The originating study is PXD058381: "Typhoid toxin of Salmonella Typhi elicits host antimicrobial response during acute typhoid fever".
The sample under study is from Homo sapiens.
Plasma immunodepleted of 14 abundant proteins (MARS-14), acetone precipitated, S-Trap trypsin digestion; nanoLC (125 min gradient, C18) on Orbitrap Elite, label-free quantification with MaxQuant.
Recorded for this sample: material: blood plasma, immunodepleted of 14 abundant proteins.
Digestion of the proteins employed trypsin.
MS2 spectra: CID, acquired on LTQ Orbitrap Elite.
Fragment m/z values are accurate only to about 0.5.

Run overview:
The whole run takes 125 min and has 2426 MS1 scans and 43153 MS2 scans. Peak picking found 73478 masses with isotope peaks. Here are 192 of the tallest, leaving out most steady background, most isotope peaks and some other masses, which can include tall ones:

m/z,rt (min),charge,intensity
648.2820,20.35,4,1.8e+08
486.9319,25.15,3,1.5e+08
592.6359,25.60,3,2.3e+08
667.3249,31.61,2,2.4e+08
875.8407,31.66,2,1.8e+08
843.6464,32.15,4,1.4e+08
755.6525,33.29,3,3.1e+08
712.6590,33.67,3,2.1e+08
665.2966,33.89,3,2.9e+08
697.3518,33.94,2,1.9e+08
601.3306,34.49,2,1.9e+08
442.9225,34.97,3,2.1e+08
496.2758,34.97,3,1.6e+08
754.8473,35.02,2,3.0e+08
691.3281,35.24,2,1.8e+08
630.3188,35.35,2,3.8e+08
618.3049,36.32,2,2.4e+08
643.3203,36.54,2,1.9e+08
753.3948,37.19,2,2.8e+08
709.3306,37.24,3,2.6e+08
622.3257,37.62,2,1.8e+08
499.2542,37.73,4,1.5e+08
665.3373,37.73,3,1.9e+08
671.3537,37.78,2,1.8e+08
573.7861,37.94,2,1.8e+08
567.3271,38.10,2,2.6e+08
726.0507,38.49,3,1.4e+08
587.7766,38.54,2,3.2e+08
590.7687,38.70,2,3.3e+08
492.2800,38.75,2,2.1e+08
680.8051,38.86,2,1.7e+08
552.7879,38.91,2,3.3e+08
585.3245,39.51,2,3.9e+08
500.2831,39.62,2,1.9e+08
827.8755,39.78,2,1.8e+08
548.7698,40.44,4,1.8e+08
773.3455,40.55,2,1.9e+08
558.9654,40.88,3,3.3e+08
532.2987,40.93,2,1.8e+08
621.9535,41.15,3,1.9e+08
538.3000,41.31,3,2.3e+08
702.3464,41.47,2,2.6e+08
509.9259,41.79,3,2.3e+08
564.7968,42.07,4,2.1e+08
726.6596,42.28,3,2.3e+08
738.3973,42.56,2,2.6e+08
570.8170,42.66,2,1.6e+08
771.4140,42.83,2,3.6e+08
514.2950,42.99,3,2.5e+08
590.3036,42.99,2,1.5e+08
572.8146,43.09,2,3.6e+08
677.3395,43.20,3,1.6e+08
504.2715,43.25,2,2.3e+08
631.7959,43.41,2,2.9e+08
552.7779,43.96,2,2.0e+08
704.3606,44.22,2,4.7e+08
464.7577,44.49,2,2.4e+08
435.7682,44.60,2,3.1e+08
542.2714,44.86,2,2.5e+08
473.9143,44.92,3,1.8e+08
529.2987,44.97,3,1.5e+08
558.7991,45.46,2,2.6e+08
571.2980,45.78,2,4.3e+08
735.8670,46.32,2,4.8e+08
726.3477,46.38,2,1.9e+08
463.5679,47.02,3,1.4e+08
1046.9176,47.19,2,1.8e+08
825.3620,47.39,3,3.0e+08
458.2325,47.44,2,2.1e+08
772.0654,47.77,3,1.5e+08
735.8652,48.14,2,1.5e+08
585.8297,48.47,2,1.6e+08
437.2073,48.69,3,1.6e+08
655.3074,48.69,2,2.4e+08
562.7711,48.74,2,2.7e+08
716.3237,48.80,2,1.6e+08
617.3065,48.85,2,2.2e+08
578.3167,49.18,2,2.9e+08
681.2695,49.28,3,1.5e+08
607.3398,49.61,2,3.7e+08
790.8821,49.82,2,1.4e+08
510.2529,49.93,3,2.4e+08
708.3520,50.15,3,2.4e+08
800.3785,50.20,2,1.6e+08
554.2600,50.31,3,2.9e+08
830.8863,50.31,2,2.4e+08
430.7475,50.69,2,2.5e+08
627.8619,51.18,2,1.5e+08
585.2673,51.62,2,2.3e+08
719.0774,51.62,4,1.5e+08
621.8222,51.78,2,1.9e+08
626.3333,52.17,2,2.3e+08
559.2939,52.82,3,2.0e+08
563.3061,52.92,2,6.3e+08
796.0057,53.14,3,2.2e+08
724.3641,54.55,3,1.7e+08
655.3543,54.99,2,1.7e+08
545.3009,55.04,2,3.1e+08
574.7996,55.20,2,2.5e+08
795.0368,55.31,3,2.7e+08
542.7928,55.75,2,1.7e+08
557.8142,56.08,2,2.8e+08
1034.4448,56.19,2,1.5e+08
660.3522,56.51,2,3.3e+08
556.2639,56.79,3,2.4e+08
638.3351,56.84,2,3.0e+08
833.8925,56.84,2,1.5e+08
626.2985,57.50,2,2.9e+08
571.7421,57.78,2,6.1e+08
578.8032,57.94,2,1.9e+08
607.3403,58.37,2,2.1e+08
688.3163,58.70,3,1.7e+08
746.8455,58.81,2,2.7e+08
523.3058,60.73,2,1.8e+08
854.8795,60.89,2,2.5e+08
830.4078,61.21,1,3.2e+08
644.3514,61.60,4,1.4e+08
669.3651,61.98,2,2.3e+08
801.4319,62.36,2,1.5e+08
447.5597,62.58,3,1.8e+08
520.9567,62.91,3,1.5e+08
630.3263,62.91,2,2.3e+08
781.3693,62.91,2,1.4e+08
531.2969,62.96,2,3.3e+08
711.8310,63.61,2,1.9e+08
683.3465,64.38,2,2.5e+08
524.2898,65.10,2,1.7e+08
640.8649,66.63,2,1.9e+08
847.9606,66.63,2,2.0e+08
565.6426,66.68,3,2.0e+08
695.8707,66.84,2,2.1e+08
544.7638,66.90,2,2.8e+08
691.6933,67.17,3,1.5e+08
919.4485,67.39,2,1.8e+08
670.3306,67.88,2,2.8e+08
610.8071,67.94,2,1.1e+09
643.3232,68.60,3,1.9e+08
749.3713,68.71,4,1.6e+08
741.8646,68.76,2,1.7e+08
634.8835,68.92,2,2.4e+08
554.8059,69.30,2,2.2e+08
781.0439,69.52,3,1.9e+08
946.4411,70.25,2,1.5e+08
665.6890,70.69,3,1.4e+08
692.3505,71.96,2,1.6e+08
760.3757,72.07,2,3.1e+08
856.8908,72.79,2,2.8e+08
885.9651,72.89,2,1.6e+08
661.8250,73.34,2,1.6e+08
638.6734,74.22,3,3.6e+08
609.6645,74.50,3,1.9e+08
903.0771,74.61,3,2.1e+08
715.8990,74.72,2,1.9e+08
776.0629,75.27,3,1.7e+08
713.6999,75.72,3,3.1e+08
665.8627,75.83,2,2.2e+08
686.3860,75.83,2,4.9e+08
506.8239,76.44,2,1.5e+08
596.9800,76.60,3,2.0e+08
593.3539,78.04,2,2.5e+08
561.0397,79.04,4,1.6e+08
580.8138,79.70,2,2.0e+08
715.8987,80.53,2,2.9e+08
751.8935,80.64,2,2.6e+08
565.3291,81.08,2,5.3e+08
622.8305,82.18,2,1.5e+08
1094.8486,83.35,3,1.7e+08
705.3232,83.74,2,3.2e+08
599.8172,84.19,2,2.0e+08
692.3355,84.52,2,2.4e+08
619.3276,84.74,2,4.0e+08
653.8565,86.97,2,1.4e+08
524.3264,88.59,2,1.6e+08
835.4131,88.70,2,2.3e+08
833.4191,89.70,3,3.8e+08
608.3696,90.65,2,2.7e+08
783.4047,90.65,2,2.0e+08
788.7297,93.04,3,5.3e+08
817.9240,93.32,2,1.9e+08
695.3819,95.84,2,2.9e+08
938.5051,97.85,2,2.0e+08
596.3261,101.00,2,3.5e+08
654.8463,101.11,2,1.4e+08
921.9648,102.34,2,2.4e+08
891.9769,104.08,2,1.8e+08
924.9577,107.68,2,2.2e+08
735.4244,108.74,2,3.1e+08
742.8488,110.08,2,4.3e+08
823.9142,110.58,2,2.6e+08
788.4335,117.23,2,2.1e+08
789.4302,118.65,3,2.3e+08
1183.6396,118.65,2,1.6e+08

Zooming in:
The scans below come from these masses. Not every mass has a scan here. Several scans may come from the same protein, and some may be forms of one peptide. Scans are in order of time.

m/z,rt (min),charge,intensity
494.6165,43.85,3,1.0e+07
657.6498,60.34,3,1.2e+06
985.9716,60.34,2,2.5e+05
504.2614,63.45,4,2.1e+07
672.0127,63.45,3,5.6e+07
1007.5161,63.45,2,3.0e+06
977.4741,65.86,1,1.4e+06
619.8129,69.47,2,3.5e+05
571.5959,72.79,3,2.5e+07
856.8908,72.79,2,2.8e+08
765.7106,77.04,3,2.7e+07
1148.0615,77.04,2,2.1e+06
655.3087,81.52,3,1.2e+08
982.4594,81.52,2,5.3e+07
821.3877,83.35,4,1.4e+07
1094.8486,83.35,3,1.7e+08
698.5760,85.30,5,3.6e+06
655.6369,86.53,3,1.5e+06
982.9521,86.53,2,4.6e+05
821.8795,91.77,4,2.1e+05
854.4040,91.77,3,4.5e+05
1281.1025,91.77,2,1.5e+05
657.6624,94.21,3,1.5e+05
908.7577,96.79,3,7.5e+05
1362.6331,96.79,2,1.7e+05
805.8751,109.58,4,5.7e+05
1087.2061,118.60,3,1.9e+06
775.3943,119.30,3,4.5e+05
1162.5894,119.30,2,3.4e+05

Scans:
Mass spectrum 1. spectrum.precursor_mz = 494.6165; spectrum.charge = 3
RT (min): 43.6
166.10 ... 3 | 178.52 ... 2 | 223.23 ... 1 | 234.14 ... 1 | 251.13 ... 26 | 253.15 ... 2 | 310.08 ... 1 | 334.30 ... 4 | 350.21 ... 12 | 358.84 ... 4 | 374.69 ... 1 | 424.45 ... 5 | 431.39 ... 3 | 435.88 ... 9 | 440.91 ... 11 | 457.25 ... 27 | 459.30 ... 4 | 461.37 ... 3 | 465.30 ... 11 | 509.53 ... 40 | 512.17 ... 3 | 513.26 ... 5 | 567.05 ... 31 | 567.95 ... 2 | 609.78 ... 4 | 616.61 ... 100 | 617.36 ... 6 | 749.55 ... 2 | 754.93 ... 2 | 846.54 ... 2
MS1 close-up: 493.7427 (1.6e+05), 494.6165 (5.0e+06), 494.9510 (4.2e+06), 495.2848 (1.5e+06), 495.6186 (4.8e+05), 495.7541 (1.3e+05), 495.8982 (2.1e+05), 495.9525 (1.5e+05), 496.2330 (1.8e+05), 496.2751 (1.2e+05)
First choice: LHVDGPPPRPQLR (99%)
Source protein: Alpha-1B-glycoprotein (A1BG, P04217)
Ions assigned: 251.13 -> b_2 | 350.21 -> b_3 | 358.84 -> b_7^2 | 457.25 -> y_12^3 | 465.30 -> b_4 | 509.53 -> y_9^2 | 513.26 -> y_4 | 567.05 -> y_10^2 | 616.61 -> y_11^2

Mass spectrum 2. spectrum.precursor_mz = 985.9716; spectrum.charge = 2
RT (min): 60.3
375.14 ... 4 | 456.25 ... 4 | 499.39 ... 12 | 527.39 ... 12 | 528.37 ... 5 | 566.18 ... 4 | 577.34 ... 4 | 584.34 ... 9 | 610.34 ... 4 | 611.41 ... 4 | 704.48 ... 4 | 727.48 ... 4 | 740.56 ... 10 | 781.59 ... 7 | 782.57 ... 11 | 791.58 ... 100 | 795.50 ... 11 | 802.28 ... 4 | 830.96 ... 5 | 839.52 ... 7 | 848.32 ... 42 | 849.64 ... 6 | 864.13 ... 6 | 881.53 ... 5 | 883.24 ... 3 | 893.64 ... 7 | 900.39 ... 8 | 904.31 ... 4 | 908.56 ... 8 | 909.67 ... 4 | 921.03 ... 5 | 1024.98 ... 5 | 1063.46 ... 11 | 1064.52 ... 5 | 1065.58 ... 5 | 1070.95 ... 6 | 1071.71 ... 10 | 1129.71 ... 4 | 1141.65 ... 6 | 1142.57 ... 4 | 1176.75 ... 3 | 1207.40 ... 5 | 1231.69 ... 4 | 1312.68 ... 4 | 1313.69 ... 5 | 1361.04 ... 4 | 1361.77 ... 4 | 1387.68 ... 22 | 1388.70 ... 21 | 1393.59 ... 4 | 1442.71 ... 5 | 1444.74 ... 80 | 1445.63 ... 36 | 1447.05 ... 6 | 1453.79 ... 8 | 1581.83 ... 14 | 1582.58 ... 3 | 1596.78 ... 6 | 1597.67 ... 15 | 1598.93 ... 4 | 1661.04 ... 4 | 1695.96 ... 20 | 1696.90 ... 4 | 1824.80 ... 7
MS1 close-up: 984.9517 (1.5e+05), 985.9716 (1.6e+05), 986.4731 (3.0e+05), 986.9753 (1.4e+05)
First choice: YLIHGPNLYC[Carbamidomethyl]YSDVEK (99%)
Source protein: Hemopexin (HPX, P02790)
Ions assigned: 375.14 -> y_3 | 499.39 -> a_4 | 527.39 -> b_4 | 528.37 -> b_4 iso1 | 577.34 -> y_5 | 584.34 -> b_5 | 740.56 -> y_6 | 782.57 -> y_13-H2O^2 | 791.58 -> y_13^2 | 795.50 -> b_7 | 848.32 -> y_14^2 | 900.39 -> y_7 | 908.56 -> b_8 | 909.67 -> b_8 iso1 | 1063.46 -> y_8 | 1064.52 -> y_8 iso1 | 1071.71 -> b_9 | 1176.75 -> y_9 | 1231.69 -> b_10 | 1387.68 -> y_11 | 1388.70 -> y_11 iso1 | 1444.74 -> y_12 | 1445.63 -> y_12 iso1 | 1453.79 -> a_12 | 1581.83 -> y_13 | 1596.78 -> b_13 | 1695.96 -> b_14 | 1696.90 -> b_14 iso1 | 1824.80 -> b_15

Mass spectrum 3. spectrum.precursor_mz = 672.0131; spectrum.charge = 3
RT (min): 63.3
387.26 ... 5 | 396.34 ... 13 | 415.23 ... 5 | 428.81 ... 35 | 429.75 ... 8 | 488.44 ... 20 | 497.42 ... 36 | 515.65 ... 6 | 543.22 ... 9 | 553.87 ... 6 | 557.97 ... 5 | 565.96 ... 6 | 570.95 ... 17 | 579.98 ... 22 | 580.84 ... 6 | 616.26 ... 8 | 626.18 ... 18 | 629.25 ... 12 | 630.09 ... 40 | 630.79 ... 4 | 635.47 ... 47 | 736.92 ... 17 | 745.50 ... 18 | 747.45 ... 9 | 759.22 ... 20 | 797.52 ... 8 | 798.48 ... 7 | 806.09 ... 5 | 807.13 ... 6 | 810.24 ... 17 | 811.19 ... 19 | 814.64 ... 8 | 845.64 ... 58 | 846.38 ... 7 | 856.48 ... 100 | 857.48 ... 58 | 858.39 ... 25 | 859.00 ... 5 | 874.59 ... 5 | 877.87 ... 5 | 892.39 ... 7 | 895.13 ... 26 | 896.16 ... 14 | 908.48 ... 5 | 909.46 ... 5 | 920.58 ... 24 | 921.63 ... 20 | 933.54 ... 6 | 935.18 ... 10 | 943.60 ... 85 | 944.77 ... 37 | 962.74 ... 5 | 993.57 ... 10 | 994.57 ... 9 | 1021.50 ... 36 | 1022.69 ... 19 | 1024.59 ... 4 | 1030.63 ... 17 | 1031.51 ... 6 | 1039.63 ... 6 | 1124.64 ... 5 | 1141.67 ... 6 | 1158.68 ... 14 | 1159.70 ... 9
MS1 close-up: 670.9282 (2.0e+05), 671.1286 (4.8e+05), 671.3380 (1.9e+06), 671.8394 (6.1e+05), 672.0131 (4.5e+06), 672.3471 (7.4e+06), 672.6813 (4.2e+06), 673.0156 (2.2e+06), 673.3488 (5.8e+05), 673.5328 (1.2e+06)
First choice: KPVAFSDYIHPVC[Carbamidomethyl]LPDR (99%)
Source protein: Prothrombin (F2, P00734)
Ions assigned: 387.26 -> y_3 | 396.34 -> b_4 | 428.81 -> y_7^2 | 488.44 -> y_8-H2O^2 | 497.42 -> y_8^2 | 543.22 -> b_5 | 553.87 -> y_9^2 | 570.95 -> b_10-H2O^2 | 579.98 -> b_10^2 | 630.09 -> b_6 | 635.47 -> y_10^2 | 745.50 -> b_7 | 759.22 -> y_6 | 810.24 -> y_13^2 | 814.64 -> b_14^2 | 845.64 -> y_14^2 | 856.48 -> y_7 | 857.48 -> y_7 iso1 | 895.13 -> y_15^2 | 908.48 -> b_8 | 920.58 -> b_16^2 | 943.60 -> y_16^2 | 993.57 -> y_8 | 1021.50 -> b_9 | 1022.69 -> b_9 iso1 | 1158.68 -> b_10 | 1159.70 -> b_10 iso1

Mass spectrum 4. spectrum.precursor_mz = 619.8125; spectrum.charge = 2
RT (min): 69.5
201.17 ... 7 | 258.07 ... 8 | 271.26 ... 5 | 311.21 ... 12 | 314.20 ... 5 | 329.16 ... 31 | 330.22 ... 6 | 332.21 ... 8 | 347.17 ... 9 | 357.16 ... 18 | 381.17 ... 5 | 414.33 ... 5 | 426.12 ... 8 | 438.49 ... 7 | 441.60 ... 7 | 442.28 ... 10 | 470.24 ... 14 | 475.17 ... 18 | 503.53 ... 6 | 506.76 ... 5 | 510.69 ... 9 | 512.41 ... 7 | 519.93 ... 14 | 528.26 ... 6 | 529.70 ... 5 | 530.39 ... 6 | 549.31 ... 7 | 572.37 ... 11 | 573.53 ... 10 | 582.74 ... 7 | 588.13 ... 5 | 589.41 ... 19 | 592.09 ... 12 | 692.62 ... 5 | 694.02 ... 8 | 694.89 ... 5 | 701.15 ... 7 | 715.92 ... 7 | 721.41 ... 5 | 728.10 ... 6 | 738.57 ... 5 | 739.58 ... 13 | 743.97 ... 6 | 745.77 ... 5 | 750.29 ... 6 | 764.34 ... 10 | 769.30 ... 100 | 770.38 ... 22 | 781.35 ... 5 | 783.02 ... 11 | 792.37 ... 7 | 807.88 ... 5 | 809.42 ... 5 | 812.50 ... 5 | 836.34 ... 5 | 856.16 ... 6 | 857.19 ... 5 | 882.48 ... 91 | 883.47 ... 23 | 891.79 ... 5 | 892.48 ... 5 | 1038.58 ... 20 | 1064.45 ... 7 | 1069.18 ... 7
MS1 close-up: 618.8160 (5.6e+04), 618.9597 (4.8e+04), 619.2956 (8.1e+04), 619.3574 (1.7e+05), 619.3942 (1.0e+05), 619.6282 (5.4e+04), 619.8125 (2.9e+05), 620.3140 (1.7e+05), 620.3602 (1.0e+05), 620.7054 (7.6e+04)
First choice: AEGVLFFQGDR (99%)
Source protein: Hemopexin (HPX, P02790)
Ions assigned: 201.17 -> b_2 | 258.07 -> b_3 | 329.16 -> a_4 or y_3-H2O | 347.17 -> y_3 | 357.16 -> b_4 | 470.24 -> b_5 | 475.17 -> y_4 | 519.93 -> y_9^2 | 764.34 -> b_7 | 769.30 -> y_6 | 770.38 -> y_6 iso1 | 882.48 -> y_7 | 883.47 -> y_7 iso1 | 892.48 -> b_8 | 1038.58 -> y_9 | 1064.45 -> b_10

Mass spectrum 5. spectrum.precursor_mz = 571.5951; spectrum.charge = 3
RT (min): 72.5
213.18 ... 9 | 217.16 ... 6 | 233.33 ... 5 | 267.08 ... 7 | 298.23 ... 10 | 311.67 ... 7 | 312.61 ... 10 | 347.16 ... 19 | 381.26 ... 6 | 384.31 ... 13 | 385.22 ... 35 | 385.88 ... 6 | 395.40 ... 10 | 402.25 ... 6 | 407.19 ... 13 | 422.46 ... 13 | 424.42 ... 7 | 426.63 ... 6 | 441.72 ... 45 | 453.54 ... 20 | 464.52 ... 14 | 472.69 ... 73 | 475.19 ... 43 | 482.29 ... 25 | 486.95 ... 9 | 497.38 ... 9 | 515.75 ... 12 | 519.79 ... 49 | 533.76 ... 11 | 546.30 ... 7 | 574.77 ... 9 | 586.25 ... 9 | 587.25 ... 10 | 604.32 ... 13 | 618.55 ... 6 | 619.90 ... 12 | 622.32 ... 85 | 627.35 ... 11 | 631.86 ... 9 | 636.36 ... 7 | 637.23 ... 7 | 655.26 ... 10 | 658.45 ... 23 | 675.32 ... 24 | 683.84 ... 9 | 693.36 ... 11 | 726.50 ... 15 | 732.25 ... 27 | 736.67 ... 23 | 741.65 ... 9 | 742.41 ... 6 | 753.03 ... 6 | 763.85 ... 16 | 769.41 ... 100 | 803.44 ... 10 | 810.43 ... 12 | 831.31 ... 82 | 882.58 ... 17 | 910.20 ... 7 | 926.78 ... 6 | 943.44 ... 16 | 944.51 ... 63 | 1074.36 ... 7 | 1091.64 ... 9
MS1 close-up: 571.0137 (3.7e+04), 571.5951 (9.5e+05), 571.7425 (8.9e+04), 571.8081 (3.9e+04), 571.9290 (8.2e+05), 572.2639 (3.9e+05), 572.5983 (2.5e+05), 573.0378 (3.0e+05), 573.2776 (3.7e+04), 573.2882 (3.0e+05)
Against scan 4, the neutral mass is about 474.15 Da heavier. Shared peaks include scan 4's y_6, y_7 and y_9^2. Shifted by that mass: scan 4's b_3 to 732.25 (b_7 here), b_4 to 831.31 (b_8 here), b_5 to 944.51 (b_9 here).
First choice: GEC[Carbamidomethyl]QAEGVLFFQGDR (99%)
Source protein: Hemopexin (HPX, P02790)
Ions assigned: 311.67 -> y_5^2 | 347.16 -> y_3 or b_3 | 385.22 -> y_6^2 | 407.19 -> b_8-H2O^2 | 441.72 -> y_7^2 | 472.69 -> b_9^2 | 475.19 -> b_4 or y_4 | 482.29 -> y_8-H2O^2 | 519.79 -> y_9^2 | 604.32 -> y_5-H2O | 619.90 -> y_11^2 or b_11^2 | 622.32 -> y_5 | 683.84 -> y_12^2 or b_12^2 | 732.25 -> b_7 | 763.85 -> y_13^2 | 769.41 -> y_6 | 831.31 -> b_8 | 882.58 -> y_7 | 944.51 -> b_9 | 1091.64 -> b_10

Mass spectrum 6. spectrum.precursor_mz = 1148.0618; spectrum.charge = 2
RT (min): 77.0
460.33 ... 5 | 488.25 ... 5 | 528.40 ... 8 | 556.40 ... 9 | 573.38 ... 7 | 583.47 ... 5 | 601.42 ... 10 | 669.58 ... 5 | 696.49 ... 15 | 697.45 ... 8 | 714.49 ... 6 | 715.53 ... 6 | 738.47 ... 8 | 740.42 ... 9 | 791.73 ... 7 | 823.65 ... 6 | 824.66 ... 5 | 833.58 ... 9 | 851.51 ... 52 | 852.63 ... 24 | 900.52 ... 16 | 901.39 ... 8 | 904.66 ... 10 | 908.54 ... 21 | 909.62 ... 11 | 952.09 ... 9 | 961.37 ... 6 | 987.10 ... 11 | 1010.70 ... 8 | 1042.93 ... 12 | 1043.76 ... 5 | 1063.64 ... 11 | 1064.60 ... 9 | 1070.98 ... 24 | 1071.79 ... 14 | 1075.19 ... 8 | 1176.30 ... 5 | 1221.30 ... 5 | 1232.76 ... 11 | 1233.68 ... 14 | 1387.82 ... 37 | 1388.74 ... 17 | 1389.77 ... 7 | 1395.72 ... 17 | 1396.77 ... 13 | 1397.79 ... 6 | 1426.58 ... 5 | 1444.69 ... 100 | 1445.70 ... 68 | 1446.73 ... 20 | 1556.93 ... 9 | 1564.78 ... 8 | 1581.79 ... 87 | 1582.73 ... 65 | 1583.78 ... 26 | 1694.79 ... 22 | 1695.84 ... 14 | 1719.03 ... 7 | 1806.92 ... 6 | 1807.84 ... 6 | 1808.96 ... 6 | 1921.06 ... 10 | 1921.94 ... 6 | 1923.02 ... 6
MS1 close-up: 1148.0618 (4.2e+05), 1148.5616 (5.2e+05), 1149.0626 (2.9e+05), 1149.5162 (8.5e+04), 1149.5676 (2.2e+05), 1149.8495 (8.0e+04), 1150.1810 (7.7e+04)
Against scan 2, this peptide measures about 324.18 Da heavier. The peaks in common include that scan's y_6, y_7, y_8, y_11, y_12 and y_13. Moved by the same mass: that scan's b_4 to 851.51 (b_8 here), b_5 to 908.54 (b_9 here), b_8 to 1232.76 (b_12 here), b_9 to 1395.72 (b_13 here), b_13 to 1921.06 (b_17 here).
First choice: GPGLYLIHGPNLYC[Carbamidomethyl]YSDVEK (99%)
Source protein: Hemopexin (HPX, P02790)
Ions assigned: 460.33 -> a_5 | 488.25 -> b_5 | 573.38 -> a_6 | 583.47 -> b_6-H2O | 601.42 -> b_6 | 696.49 -> b_7-H2O | 714.49 -> b_7 | 740.42 -> y_6 | 823.65 -> a_8 | 833.58 -> b_8-H2O | 851.51 -> b_8 | 852.63 -> b_8 iso1 | 900.52 -> y_7 | 901.39 -> y_7 iso1 | 904.66 -> y_15^2 | 908.54 -> b_9 | 909.62 -> b_9 iso1 | 1010.70 -> b_18^2 | 1063.64 -> y_8 | 1070.98 -> y_18^2 | 1075.19 -> b_19^2 | 1232.76 -> b_12 | 1387.82 -> y_11 | 1388.74 -> y_11 iso1 | 1395.72 -> b_13 | 1396.77 -> b_13 iso1 | 1426.58 -> y_12-H2O | 1444.69 -> y_12 | 1445.70 -> y_12 iso1 | 1564.78 -> y_13-NH3 | 1581.79 -> y_13 | 1582.73 -> y_13 iso1 | 1694.79 -> y_14 | 1695.84 -> y_14 iso1 | 1719.03 -> b_15 | 1921.06 -> b_17 | 1921.94 -> b_17 iso1

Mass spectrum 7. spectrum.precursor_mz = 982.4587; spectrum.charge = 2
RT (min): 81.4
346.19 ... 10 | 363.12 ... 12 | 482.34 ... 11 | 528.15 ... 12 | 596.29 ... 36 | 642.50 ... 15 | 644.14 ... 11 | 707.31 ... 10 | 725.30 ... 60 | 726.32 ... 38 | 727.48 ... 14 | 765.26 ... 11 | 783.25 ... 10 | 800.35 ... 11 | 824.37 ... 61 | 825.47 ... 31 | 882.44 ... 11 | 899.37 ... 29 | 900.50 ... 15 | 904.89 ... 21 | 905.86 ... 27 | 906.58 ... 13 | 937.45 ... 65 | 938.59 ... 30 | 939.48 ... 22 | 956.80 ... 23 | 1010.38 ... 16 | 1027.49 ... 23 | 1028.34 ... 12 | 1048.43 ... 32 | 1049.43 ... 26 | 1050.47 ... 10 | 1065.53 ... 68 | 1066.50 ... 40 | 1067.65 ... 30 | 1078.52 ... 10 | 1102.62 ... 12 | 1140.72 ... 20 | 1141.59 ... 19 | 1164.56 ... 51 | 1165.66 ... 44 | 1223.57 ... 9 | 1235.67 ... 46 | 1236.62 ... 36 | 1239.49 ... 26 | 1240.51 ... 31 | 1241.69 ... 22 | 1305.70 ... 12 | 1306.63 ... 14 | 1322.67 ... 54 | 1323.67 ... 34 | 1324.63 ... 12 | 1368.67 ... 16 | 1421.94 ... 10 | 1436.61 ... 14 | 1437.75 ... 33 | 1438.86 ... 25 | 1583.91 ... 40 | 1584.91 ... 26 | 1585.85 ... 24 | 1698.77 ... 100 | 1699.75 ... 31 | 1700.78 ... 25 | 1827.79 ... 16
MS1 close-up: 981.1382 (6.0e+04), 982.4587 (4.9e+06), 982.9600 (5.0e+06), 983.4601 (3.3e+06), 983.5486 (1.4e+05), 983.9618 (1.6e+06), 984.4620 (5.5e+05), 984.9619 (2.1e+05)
First choice: HQDFNSAVQLVENFC[Carbamidomethyl]R (99%)
Source protein: Prothrombin (F2, P00734)
Ions assigned: 363.12 -> b_3-H2O | 482.34 -> y_3 | 528.15 -> b_4 | 596.29 -> y_4 | 707.31 -> y_5-H2O | 725.30 -> y_5 | 783.25 -> b_7-NH3 | 800.35 -> b_7 | 824.37 -> y_6 | 825.47 -> y_6 iso1 | 882.44 -> b_8-NH3 | 899.37 -> b_8 | 900.50 -> b_8 iso1 | 904.89 -> y_15-H2O^2 | 937.45 -> y_7 | 938.59 -> y_7 iso1 | 1010.38 -> b_9-NH3 | 1027.49 -> b_9 | 1028.34 -> b_9 iso1 | 1065.53 -> y_8 | 1066.50 -> y_8 iso1 | 1164.56 -> y_9 | 1165.66 -> y_9 iso1 | 1235.67 -> y_10 | 1236.62 -> y_10 iso1 | 1239.49 -> b_11 | 1305.70 -> y_11-NH3 | 1322.67 -> y_11 | 1323.67 -> y_11 iso1 | 1368.67 -> b_12 | 1436.61 -> y_12 | 1583.91 -> y_13 | 1584.91 -> y_13 iso1 | 1698.77 -> y_14 | 1699.75 -> y_14 iso1

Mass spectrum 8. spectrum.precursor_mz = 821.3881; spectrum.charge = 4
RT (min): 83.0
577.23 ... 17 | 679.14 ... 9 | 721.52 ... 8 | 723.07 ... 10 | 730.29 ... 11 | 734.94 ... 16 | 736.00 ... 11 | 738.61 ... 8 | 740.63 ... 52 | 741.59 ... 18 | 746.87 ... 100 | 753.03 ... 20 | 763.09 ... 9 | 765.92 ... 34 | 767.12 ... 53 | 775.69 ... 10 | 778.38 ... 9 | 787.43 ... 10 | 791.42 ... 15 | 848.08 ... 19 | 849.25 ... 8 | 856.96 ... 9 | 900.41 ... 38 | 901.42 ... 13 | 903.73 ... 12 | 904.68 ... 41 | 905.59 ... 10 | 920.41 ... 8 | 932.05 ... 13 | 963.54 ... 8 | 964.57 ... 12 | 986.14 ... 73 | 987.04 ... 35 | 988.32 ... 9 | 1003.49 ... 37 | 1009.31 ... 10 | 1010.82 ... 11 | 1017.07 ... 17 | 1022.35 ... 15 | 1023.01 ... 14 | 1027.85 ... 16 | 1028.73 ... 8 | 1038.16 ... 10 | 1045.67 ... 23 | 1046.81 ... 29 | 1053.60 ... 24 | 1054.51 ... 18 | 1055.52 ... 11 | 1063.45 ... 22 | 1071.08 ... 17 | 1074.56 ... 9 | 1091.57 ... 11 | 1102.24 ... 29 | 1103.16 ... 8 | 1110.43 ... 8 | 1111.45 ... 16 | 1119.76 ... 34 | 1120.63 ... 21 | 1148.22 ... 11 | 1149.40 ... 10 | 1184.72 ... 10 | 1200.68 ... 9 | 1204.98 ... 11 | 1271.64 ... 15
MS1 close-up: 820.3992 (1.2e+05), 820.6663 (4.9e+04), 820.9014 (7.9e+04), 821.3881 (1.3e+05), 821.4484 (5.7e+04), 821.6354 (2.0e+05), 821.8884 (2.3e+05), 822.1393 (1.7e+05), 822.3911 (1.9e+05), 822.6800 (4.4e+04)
Compared with scan 6, this peptide measures about 987.41 Da heavier. Shared peaks include that scan's y_6, y_7, y_8, y_15^2 and y_18^2.
First choice: SLGPNSC[Carbamidomethyl]SANGPGLYLIHGPNLYC[Carbamidomethyl]YSDVEK (99%)
Source protein: Hemopexin (HPX, P02790)
Ions assigned: 577.23 -> y_5 | 738.61 -> b_15^2 | 740.63 -> y_6 | 741.59 -> y_6 iso1 | 746.87 -> y_19^3 | 765.92 -> y_20^3 | 848.08 -> y_14^2 | 900.41 -> y_7 | 901.42 -> y_7 iso1 | 904.68 -> y_15^2 | 986.14 -> y_16^2 | 988.32 -> b_10 or b_20-H2O^2 | 1063.45 -> y_8 | 1071.08 -> y_18^2 | 1119.76 -> y_19^2 | 1148.22 -> y_20^2

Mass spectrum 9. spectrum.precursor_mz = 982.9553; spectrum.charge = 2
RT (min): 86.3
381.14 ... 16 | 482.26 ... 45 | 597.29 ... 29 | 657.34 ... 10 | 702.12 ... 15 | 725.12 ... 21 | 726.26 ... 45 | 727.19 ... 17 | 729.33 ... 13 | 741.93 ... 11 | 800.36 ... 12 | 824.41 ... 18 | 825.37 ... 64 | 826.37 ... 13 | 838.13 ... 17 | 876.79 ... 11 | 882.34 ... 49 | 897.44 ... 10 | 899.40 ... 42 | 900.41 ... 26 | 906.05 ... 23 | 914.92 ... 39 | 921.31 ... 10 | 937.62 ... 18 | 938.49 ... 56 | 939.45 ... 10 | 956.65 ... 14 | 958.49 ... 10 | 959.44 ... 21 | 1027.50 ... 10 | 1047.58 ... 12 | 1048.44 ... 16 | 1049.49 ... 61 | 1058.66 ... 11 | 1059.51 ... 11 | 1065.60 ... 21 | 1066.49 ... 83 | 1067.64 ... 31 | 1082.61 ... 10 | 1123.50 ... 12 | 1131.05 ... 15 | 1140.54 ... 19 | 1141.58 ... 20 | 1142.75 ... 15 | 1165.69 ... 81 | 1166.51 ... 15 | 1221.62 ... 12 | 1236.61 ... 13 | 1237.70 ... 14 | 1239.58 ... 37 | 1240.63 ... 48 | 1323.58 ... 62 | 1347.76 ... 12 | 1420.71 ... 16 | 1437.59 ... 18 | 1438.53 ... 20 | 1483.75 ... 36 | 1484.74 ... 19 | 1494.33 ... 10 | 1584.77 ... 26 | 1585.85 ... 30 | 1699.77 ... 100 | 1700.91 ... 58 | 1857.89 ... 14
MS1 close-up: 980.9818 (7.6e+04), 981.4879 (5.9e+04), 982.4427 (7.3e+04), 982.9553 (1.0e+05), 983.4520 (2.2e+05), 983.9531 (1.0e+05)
Compared with scan 7, the neutral mass is about 0.99 Da heavier. Recurring here: that scan's b_7, b_8, b_9, b_11 and y_3.
First choice: HQDFNSAVQLVEN[Deamidated]FC[Carbamidomethyl]R (99%)
Source protein: Prothrombin (F2, P00734)
Ions assigned: 381.14 -> b_3 | 482.26 -> y_3 | 597.29 -> y_4 | 726.26 -> y_5 | 727.19 -> y_5 iso1 | 729.33 -> b_6 | 800.36 -> b_7 | 825.37 -> y_6 | 826.37 -> y_6 iso1 | 882.34 -> b_8-NH3 | 899.40 -> b_8 | 900.41 -> b_8 iso1 | 914.92 -> y_15^2 | 938.49 -> y_7 | 939.45 -> y_7 iso1 | 1027.50 -> b_9 | 1048.44 -> y_8-H2O | 1049.49 -> y_8-NH3 | 1066.49 -> y_8 | 1067.64 -> y_8 iso1 | 1123.50 -> b_10-NH3 | 1140.54 -> b_10 | 1165.69 -> y_9 | 1166.51 -> y_9 iso1 | 1221.62 -> b_11-H2O | 1236.61 -> y_10 | 1239.58 -> b_11 | 1323.58 -> y_11 | 1420.71 -> y_12-NH3 | 1437.59 -> y_12 | 1438.53 -> y_12 iso1 | 1483.75 -> b_13 | 1484.74 -> b_13 iso1 | 1584.77 -> y_13 | 1585.85 -> y_13 iso1 | 1699.77 -> y_14 | 1700.91 -> y_14 iso1

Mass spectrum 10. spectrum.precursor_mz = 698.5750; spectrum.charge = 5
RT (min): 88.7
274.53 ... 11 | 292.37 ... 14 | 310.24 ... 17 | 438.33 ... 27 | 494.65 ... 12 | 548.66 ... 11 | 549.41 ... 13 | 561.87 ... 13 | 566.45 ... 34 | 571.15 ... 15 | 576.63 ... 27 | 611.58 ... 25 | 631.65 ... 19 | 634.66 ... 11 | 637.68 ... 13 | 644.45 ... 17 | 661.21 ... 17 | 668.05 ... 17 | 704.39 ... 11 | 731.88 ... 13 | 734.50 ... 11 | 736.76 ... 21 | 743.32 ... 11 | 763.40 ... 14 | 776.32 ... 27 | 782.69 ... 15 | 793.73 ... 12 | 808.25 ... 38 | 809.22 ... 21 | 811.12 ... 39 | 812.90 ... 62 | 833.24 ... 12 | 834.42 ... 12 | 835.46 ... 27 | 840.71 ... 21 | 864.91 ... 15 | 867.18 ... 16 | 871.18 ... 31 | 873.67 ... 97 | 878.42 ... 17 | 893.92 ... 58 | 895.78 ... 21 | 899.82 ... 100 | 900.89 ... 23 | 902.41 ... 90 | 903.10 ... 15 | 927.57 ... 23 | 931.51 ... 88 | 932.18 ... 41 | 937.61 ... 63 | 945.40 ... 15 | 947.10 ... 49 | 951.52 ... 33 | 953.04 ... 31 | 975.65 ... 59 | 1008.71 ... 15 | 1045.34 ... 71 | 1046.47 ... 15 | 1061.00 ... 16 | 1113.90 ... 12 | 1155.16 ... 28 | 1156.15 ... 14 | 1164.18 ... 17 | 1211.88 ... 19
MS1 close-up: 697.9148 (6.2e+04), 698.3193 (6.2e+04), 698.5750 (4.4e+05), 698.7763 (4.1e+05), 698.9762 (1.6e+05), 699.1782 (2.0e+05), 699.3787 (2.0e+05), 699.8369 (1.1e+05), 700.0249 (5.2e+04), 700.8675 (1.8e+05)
First choice: LKKPVAFSDYIHPVC[Carbamidomethyl]LPDRETAASLLQAGYK picked at isotope +1 (75%) / LKKPVAFSDYIHPVC[Carbamidomethyl]LPDRETAASLLQ[Deamidated]AGYK (10%)
Either deamidation, or the instrument picked a heavier isotope.
Source protein: Prothrombin (F2, P00734)
Ions assigned for the first candidate: 310.24 -> y_2 | 438.33 -> y_4 | 549.41 -> b_5-NH3 or y_5-NH3 | 561.87 -> y_11^2 | 566.45 -> y_5 or b_5 | 637.68 -> b_6 | 867.18 -> y_16^2 | 878.42 -> b_15^2 | 899.82 -> b_24^3 | 902.41 -> y_24^3 | 937.61 -> b_25^3 | 947.10 -> y_17^2 | 951.52 -> y_25^3 | 1045.34 -> y_19^2 | 1113.90 -> y_20^2

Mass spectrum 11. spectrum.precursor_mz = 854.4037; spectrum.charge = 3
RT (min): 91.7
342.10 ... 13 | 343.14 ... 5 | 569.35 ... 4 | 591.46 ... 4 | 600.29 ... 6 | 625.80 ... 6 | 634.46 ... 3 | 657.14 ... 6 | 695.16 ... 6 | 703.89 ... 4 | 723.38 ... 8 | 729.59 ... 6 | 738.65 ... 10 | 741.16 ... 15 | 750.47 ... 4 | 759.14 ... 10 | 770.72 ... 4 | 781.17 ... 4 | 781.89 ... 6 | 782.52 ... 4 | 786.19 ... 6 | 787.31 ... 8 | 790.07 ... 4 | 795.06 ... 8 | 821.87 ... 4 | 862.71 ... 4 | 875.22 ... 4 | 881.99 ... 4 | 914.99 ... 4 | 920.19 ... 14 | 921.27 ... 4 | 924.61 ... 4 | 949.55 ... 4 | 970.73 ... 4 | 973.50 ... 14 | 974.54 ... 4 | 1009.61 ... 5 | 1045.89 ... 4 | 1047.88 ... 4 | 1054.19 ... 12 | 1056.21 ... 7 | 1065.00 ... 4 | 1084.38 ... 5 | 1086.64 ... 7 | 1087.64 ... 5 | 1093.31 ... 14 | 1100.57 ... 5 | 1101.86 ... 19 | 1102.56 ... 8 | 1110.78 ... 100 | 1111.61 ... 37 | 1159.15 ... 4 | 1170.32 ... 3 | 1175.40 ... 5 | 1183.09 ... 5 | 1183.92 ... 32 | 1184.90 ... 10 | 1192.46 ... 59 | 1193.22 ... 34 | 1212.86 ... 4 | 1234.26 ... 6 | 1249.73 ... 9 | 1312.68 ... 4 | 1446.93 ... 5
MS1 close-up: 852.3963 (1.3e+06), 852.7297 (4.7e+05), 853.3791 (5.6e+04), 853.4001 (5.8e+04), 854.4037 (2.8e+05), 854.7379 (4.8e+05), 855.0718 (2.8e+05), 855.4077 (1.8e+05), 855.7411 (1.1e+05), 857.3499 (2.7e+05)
Against scan 8, this peptide measures about 721.33 Da lighter. Recurring here: scan 8's b_15^2. Shifted by that mass, divided by the ion's charge: scan 8's y_8 to 342.10 (y_2 here), y_19^2 to 759.14 (y_13^2 here).
First choice: SLGPNSC[Carbamidomethyl]SANGPGLYLIHGPNLYC[Carbamidomethyl] (90%)
Source protein: Hemopexin (HPX, P02790)
Ions assigned: 342.10 -> y_2 | 569.35 -> y_4 | 600.29 -> b_13^2 | 723.38 -> y_6 | 738.65 -> b_15^2 | 759.14 -> y_13^2 | 795.06 -> b_16^2 | 920.19 -> b_18^2 | 973.50 -> y_8 | 974.54 -> y_8 iso1 | 1054.19 -> b_21^2 | 1086.64 -> y_9 | 1087.64 -> y_9 iso1 | 1101.86 -> b_22-H2O^2 | 1110.78 -> b_22^2 | 1192.46 -> b_23^2 | 1249.73 -> y_10 | 1312.68 -> b_14

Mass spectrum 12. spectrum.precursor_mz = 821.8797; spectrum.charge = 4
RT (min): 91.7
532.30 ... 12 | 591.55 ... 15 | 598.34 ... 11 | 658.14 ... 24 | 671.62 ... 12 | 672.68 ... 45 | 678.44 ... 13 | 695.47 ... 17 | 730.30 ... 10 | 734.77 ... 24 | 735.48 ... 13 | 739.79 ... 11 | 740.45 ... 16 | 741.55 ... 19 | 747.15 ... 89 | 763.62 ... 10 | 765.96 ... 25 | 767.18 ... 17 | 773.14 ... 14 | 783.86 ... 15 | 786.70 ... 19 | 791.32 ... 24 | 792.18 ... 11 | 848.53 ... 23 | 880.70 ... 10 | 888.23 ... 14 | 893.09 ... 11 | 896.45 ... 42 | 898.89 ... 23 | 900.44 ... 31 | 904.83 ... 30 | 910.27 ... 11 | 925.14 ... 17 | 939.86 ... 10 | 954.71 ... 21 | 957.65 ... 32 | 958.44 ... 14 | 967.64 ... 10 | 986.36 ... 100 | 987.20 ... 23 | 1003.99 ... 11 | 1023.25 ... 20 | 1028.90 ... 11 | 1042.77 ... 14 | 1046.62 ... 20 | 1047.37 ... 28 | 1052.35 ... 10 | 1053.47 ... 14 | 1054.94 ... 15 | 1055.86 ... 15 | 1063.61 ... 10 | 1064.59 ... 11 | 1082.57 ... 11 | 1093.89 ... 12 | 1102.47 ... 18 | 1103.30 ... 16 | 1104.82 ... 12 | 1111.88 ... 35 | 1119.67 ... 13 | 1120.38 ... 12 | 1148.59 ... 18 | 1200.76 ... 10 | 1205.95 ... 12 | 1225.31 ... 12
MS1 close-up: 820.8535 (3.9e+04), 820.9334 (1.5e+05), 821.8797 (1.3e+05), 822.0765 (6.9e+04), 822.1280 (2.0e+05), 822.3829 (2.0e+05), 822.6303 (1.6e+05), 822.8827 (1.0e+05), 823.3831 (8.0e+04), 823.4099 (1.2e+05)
Against scan 8, the neutral mass is about 1.97 Da heavier. The peaks in common include that scan's y_6, y_7, y_8, y_16^2, y_19^3 and y_20^2.
First choice: SLGPNSC[Carbamidomethyl]SAN[Deamidated]GPGLYLIHGPN[Deamidated]LYC[Carbamidomethyl]YSDVEK (75%) / SLGPN[Deamidated]SC[Carbamidomethyl]SAN[Deamidated]GPGLYLIHGPNLYC[Carbamidomethyl]YSDVEK (10%) / SLGPN[Deamidated]SC[Carbamidomethyl]SANGPGLYLIHGPN[Deamidated]LYC[Carbamidomethyl]YSDVEK (10%)
The doubt is over which residue is modified.
Source protein: Hemopexin (HPX, P02790)
Ions assigned for the first candidate: 740.45 -> y_6 | 747.15 -> y_19^3 | 900.44 -> y_7 | 986.36 -> y_16^2 | 1054.94 -> b_21^2 | 1063.61 -> y_8 | 1111.88 -> b_22^2 | 1120.38 -> y_19^2 | 1148.59 -> y_20^2

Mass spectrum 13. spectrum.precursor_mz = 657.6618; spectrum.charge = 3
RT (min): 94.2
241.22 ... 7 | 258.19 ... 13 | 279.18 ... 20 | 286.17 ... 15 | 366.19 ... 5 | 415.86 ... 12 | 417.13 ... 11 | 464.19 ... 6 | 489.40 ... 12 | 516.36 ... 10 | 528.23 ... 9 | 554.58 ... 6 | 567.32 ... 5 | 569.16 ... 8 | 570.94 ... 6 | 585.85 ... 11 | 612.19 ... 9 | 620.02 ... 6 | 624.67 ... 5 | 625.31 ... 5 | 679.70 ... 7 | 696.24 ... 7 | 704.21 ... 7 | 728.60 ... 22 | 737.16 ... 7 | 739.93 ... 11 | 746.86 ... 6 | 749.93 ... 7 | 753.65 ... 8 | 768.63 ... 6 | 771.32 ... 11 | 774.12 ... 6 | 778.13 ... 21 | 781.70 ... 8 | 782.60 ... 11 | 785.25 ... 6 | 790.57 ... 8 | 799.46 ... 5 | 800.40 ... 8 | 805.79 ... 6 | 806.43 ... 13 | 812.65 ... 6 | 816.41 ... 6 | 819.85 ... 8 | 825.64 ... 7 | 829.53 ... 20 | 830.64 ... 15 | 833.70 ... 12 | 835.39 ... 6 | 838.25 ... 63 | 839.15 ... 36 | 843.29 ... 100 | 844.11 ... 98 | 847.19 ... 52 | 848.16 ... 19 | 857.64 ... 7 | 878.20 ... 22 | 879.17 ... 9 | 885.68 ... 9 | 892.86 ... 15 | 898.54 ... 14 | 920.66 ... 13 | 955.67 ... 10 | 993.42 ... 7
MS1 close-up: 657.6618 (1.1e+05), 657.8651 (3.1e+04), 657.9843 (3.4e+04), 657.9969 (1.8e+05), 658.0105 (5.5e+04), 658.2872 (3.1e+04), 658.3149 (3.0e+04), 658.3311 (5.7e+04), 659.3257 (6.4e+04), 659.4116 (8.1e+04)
First choice: WVMVPM[Oxidation]MSLHHLTIPY (50%) / WVMVPMM[Oxidation]SLHHLTIPY (45%)
The doubt is over which residue is modified.
Source protein: Alpha-1-antichymotrypsin (SERPINA3, P01011)
Ions assigned for the first candidate: 258.19 -> a_2 | 279.18 -> y_2 | 286.17 -> b_2 | 417.13 -> b_3 | 516.36 -> b_4 | 728.60 -> y_12^2 | 739.93 -> b_12^2 | 778.13 -> y_13^2 | 790.57 -> b_13^2 | 838.25 -> b_14-H2O^2 | 843.29 -> y_14^2 | 847.19 -> b_14^2 | 892.86 -> y_15^2 | 993.42 -> y_8

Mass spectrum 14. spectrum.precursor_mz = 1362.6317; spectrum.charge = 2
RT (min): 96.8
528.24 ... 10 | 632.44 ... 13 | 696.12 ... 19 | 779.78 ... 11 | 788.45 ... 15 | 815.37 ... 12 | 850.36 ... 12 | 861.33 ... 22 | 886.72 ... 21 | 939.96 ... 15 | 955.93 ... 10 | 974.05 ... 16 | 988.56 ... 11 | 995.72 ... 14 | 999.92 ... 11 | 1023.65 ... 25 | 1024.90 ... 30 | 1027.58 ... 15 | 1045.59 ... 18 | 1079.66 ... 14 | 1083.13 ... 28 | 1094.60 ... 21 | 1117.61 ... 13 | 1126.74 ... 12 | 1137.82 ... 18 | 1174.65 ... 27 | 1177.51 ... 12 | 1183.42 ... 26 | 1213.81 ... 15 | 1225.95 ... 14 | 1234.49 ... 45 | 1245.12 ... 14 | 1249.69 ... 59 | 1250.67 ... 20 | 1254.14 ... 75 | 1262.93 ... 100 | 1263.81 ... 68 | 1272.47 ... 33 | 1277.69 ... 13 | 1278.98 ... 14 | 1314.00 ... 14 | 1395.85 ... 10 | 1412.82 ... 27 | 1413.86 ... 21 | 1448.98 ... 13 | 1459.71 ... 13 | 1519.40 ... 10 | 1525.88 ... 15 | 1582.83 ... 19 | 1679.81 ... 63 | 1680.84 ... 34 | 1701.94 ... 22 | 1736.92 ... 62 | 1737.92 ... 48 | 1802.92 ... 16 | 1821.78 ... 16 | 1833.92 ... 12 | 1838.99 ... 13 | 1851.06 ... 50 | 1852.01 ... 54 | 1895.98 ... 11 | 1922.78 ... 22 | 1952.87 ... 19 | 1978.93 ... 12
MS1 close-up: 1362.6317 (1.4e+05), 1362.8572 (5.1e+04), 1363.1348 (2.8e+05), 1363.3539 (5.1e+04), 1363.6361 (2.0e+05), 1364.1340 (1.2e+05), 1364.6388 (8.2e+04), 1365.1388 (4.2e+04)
First choice: SLGPNSC[Carbamidomethyl]SANGPGLYLIHGPNLYC[Carbamidomethyl]Y (99%)
Source protein: Hemopexin (HPX, P02790)
Ions assigned: 988.56 -> b_10 | 1023.65 -> y_8 | 1027.58 -> b_11-H2O | 1045.59 -> b_11 | 1234.49 -> y_22^2 | 1249.69 -> y_10 | 1250.67 -> y_10 iso1 | 1262.93 -> y_23^2 | 1272.47 -> b_24^2 | 1395.85 -> y_11-NH3 | 1412.82 -> y_11 | 1413.86 -> y_11 iso1 | 1525.88 -> y_12 | 1582.83 -> y_13 | 1679.81 -> y_14 | 1680.84 -> y_14 iso1 | 1701.94 -> b_17 | 1736.92 -> y_15 | 1737.92 -> y_15 iso1 | 1838.99 -> b_18 | 1851.06 -> y_16 | 1852.01 -> y_16 iso1 | 1895.98 -> b_19

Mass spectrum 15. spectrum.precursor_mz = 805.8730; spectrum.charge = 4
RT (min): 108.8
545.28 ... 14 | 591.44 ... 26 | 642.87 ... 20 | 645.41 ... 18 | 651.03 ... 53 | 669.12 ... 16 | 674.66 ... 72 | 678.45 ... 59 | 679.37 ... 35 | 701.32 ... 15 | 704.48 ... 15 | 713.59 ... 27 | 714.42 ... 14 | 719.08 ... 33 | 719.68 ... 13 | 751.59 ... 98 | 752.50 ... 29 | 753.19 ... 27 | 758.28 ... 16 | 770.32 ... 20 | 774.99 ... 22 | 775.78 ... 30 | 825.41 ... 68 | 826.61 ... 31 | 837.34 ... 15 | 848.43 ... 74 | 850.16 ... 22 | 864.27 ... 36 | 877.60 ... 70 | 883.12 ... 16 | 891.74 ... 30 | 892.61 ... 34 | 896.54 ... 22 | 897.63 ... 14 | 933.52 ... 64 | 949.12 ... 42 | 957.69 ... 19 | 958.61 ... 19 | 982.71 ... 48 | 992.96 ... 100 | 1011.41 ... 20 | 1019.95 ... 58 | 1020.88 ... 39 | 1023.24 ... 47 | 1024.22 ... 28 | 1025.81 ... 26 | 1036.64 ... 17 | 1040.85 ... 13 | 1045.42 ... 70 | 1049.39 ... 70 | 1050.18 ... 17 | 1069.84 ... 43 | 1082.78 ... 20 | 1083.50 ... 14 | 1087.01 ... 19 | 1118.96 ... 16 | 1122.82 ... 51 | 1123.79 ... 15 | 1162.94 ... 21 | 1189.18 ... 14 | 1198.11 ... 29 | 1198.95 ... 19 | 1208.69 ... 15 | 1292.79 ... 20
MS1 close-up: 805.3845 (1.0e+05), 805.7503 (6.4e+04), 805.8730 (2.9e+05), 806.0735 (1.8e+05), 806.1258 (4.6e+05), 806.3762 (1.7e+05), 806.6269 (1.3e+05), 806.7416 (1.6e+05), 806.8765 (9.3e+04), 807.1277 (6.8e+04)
First choice: DGWHSWPIAHQWPQGPSAVDAAFSWEEK picked at isotope +1 (80%)
Source protein: Hemopexin (HPX, P02790), if the peptide is right
Ions assigned: 591.44 -> y_4 or y_10^2 | 678.45 -> y_5 | 713.59 -> b_19^3 | 719.08 -> y_13^2 | 751.59 -> b_12^2 | 825.41 -> y_6 | 848.43 -> b_23^3 or b_7-H2O | 864.27 -> b_14^2 | 892.61 -> b_15^2 | 896.54 -> y_7 | 897.63 -> y_7 iso1 | 1019.95 -> b_18^2 | 1069.84 -> b_19^2 | 1162.94 -> b_21^2 | 1189.18 -> b_22-H2O^2 | 1198.11 -> b_22^2

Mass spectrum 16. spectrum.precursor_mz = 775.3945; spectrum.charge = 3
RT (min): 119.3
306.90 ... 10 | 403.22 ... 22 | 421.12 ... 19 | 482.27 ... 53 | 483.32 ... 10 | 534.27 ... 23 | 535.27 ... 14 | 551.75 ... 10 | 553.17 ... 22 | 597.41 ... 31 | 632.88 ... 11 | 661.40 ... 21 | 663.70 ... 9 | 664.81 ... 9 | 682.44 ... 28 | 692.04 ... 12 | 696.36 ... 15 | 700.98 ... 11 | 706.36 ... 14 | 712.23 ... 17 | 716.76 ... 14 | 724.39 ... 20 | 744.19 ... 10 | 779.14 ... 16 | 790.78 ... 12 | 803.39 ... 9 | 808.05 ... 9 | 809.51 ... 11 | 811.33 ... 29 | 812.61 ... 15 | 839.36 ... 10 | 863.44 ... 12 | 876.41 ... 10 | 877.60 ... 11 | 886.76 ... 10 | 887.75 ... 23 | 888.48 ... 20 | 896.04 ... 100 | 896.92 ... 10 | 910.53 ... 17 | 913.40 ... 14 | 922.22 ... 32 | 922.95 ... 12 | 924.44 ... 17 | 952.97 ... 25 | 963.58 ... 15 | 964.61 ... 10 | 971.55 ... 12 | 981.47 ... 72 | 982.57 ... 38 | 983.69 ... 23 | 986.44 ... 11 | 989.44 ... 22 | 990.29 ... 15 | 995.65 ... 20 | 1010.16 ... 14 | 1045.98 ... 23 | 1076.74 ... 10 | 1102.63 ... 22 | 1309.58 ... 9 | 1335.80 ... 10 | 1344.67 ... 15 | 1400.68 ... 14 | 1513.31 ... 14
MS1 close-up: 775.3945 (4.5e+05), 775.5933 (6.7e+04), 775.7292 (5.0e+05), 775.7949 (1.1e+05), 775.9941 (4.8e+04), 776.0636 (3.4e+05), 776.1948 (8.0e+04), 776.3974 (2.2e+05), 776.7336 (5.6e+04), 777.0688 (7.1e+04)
First choice: [Formyl]-DYNLNDILLQLGIEEAFTSK (85%)
Source protein: Alpha-1-antichymotrypsin (SERPINA3, P01011)
Ions assigned: 421.12 -> b_3 | 482.27 -> y_4 | 483.32 -> y_4 iso1 | 534.27 -> b_4 | 553.17 -> y_5 | 682.44 -> y_6 | 692.04 -> b_12-H2O^2 | 700.98 -> b_12^2 | 811.33 -> y_7 | 876.41 -> b_7 | 877.60 -> b_15-H2O^2 | 896.04 -> y_16^2 | 922.22 -> b_16^2 | 924.44 -> y_8 | 952.97 -> y_17^2 | 981.47 -> y_9 | 982.57 -> y_9 iso1 | 986.44 -> b_17-H2O^2 | 989.44 -> b_8 | 990.29 -> b_8 iso1 | 995.65 -> b_17^2 | 1045.98 -> b_18^2 | 1102.63 -> b_9 | 1335.80 -> y_12 | 1400.68 -> b_12

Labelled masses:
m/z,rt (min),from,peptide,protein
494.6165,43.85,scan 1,LHVDGPPPRPQLR,A1BG
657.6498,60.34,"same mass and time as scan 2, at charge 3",YLIHGPNLYC[Carbamidomethyl]YSDVEK,HPX
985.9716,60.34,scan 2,YLIHGPNLYC[Carbamidomethyl]YSDVEK,HPX
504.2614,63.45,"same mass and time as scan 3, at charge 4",KPVAFSDYIHPVC[Carbamidomethyl]LPDR,F2
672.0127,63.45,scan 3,KPVAFSDYIHPVC[Carbamidomethyl]LPDR,F2
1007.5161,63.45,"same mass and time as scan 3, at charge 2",KPVAFSDYIHPVC[Carbamidomethyl]LPDR,F2
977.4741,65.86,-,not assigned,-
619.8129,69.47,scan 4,AEGVLFFQGDR,HPX
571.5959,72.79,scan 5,GEC[Carbamidomethyl]QAEGVLFFQGDR,HPX
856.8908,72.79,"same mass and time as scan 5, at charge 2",GEC[Carbamidomethyl]QAEGVLFFQGDR,HPX
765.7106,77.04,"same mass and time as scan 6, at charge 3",GPGLYLIHGPNLYC[Carbamidomethyl]YSDVEK,HPX
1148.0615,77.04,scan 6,GPGLYLIHGPNLYC[Carbamidomethyl]YSDVEK,HPX
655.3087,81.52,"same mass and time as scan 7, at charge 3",HQDFNSAVQLVENFC[Carbamidomethyl]R,F2
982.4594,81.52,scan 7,HQDFNSAVQLVENFC[Carbamidomethyl]R,F2
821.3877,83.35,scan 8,SLGPNSC[Carbamidomethyl]SANGPGLYLIHGPNLYC[Carbamidomethyl]YSDVEK,HPX
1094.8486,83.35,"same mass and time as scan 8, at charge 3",SLGPNSC[Carbamidomethyl]SANGPGLYLIHGPNLYC[Carbamidomethyl]YSDVEK,HPX
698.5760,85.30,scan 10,LKKPVAFSDYIHPVC[Carbamidomethyl]LPDRETAASLLQAGYK picked at isotope +1 (uncertain),F2
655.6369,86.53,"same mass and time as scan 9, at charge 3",HQDFNSAVQLVEN[Deamidated]FC[Carbamidomethyl]R,F2
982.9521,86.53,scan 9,HQDFNSAVQLVEN[Deamidated]FC[Carbamidomethyl]R,F2
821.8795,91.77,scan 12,SLGPNSC[Carbamidomethyl]SAN[Deamidated]GPGLYLIHGPN[Deamidated]LYC[Carbamidomethyl]YSDVEK (site uncertain),HPX
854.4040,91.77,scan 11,SLGPNSC[Carbamidomethyl]SANGPGLYLIHGPNLYC[Carbamidomethyl],HPX
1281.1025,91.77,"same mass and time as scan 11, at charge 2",SLGPNSC[Carbamidomethyl]SANGPGLYLIHGPNLYC[Carbamidomethyl],HPX
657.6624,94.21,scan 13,WVMVPM[Oxidation]MSLHHLTIPY (site uncertain),SERPINA3
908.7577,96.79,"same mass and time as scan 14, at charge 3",SLGPNSC[Carbamidomethyl]SANGPGLYLIHGPNLYC[Carbamidomethyl]Y,HPX
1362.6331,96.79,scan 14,SLGPNSC[Carbamidomethyl]SANGPGLYLIHGPNLYC[Carbamidomethyl]Y,HPX
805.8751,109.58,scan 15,DGWHSWPIAHQWPQGPSAVDAAFSWEEK picked at isotope +1 (uncertain),"HPX, if the peptide is right"
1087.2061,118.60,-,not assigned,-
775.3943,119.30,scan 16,[Formyl]-DYNLNDILLQLGIEEAFTSK,SERPINA3
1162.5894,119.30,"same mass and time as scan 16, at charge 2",[Formyl]-DYNLNDILLQLGIEEAFTSK,SERPINA3

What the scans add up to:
- Scans 2, 4, 5, 6, 8, 11, 12 and 14: 7 peptides of Hemopexin (HPX, P02790). These scans cover residues 152-166 and 412-441 of its 462 residues. Scan 15 may belong here too.
- Scans 3, 7, 9 and 10: 3 peptides of Prothrombin (F2, P00734). These scans cover residues 248-263 and 468-498 of its 622 residues.
- Scans 13 and 16: 2 peptides of Alpha-1-antichymotrypsin (SERPINA3, P01011). These scans cover residues 238-253 and 321-340 of its 423 residues.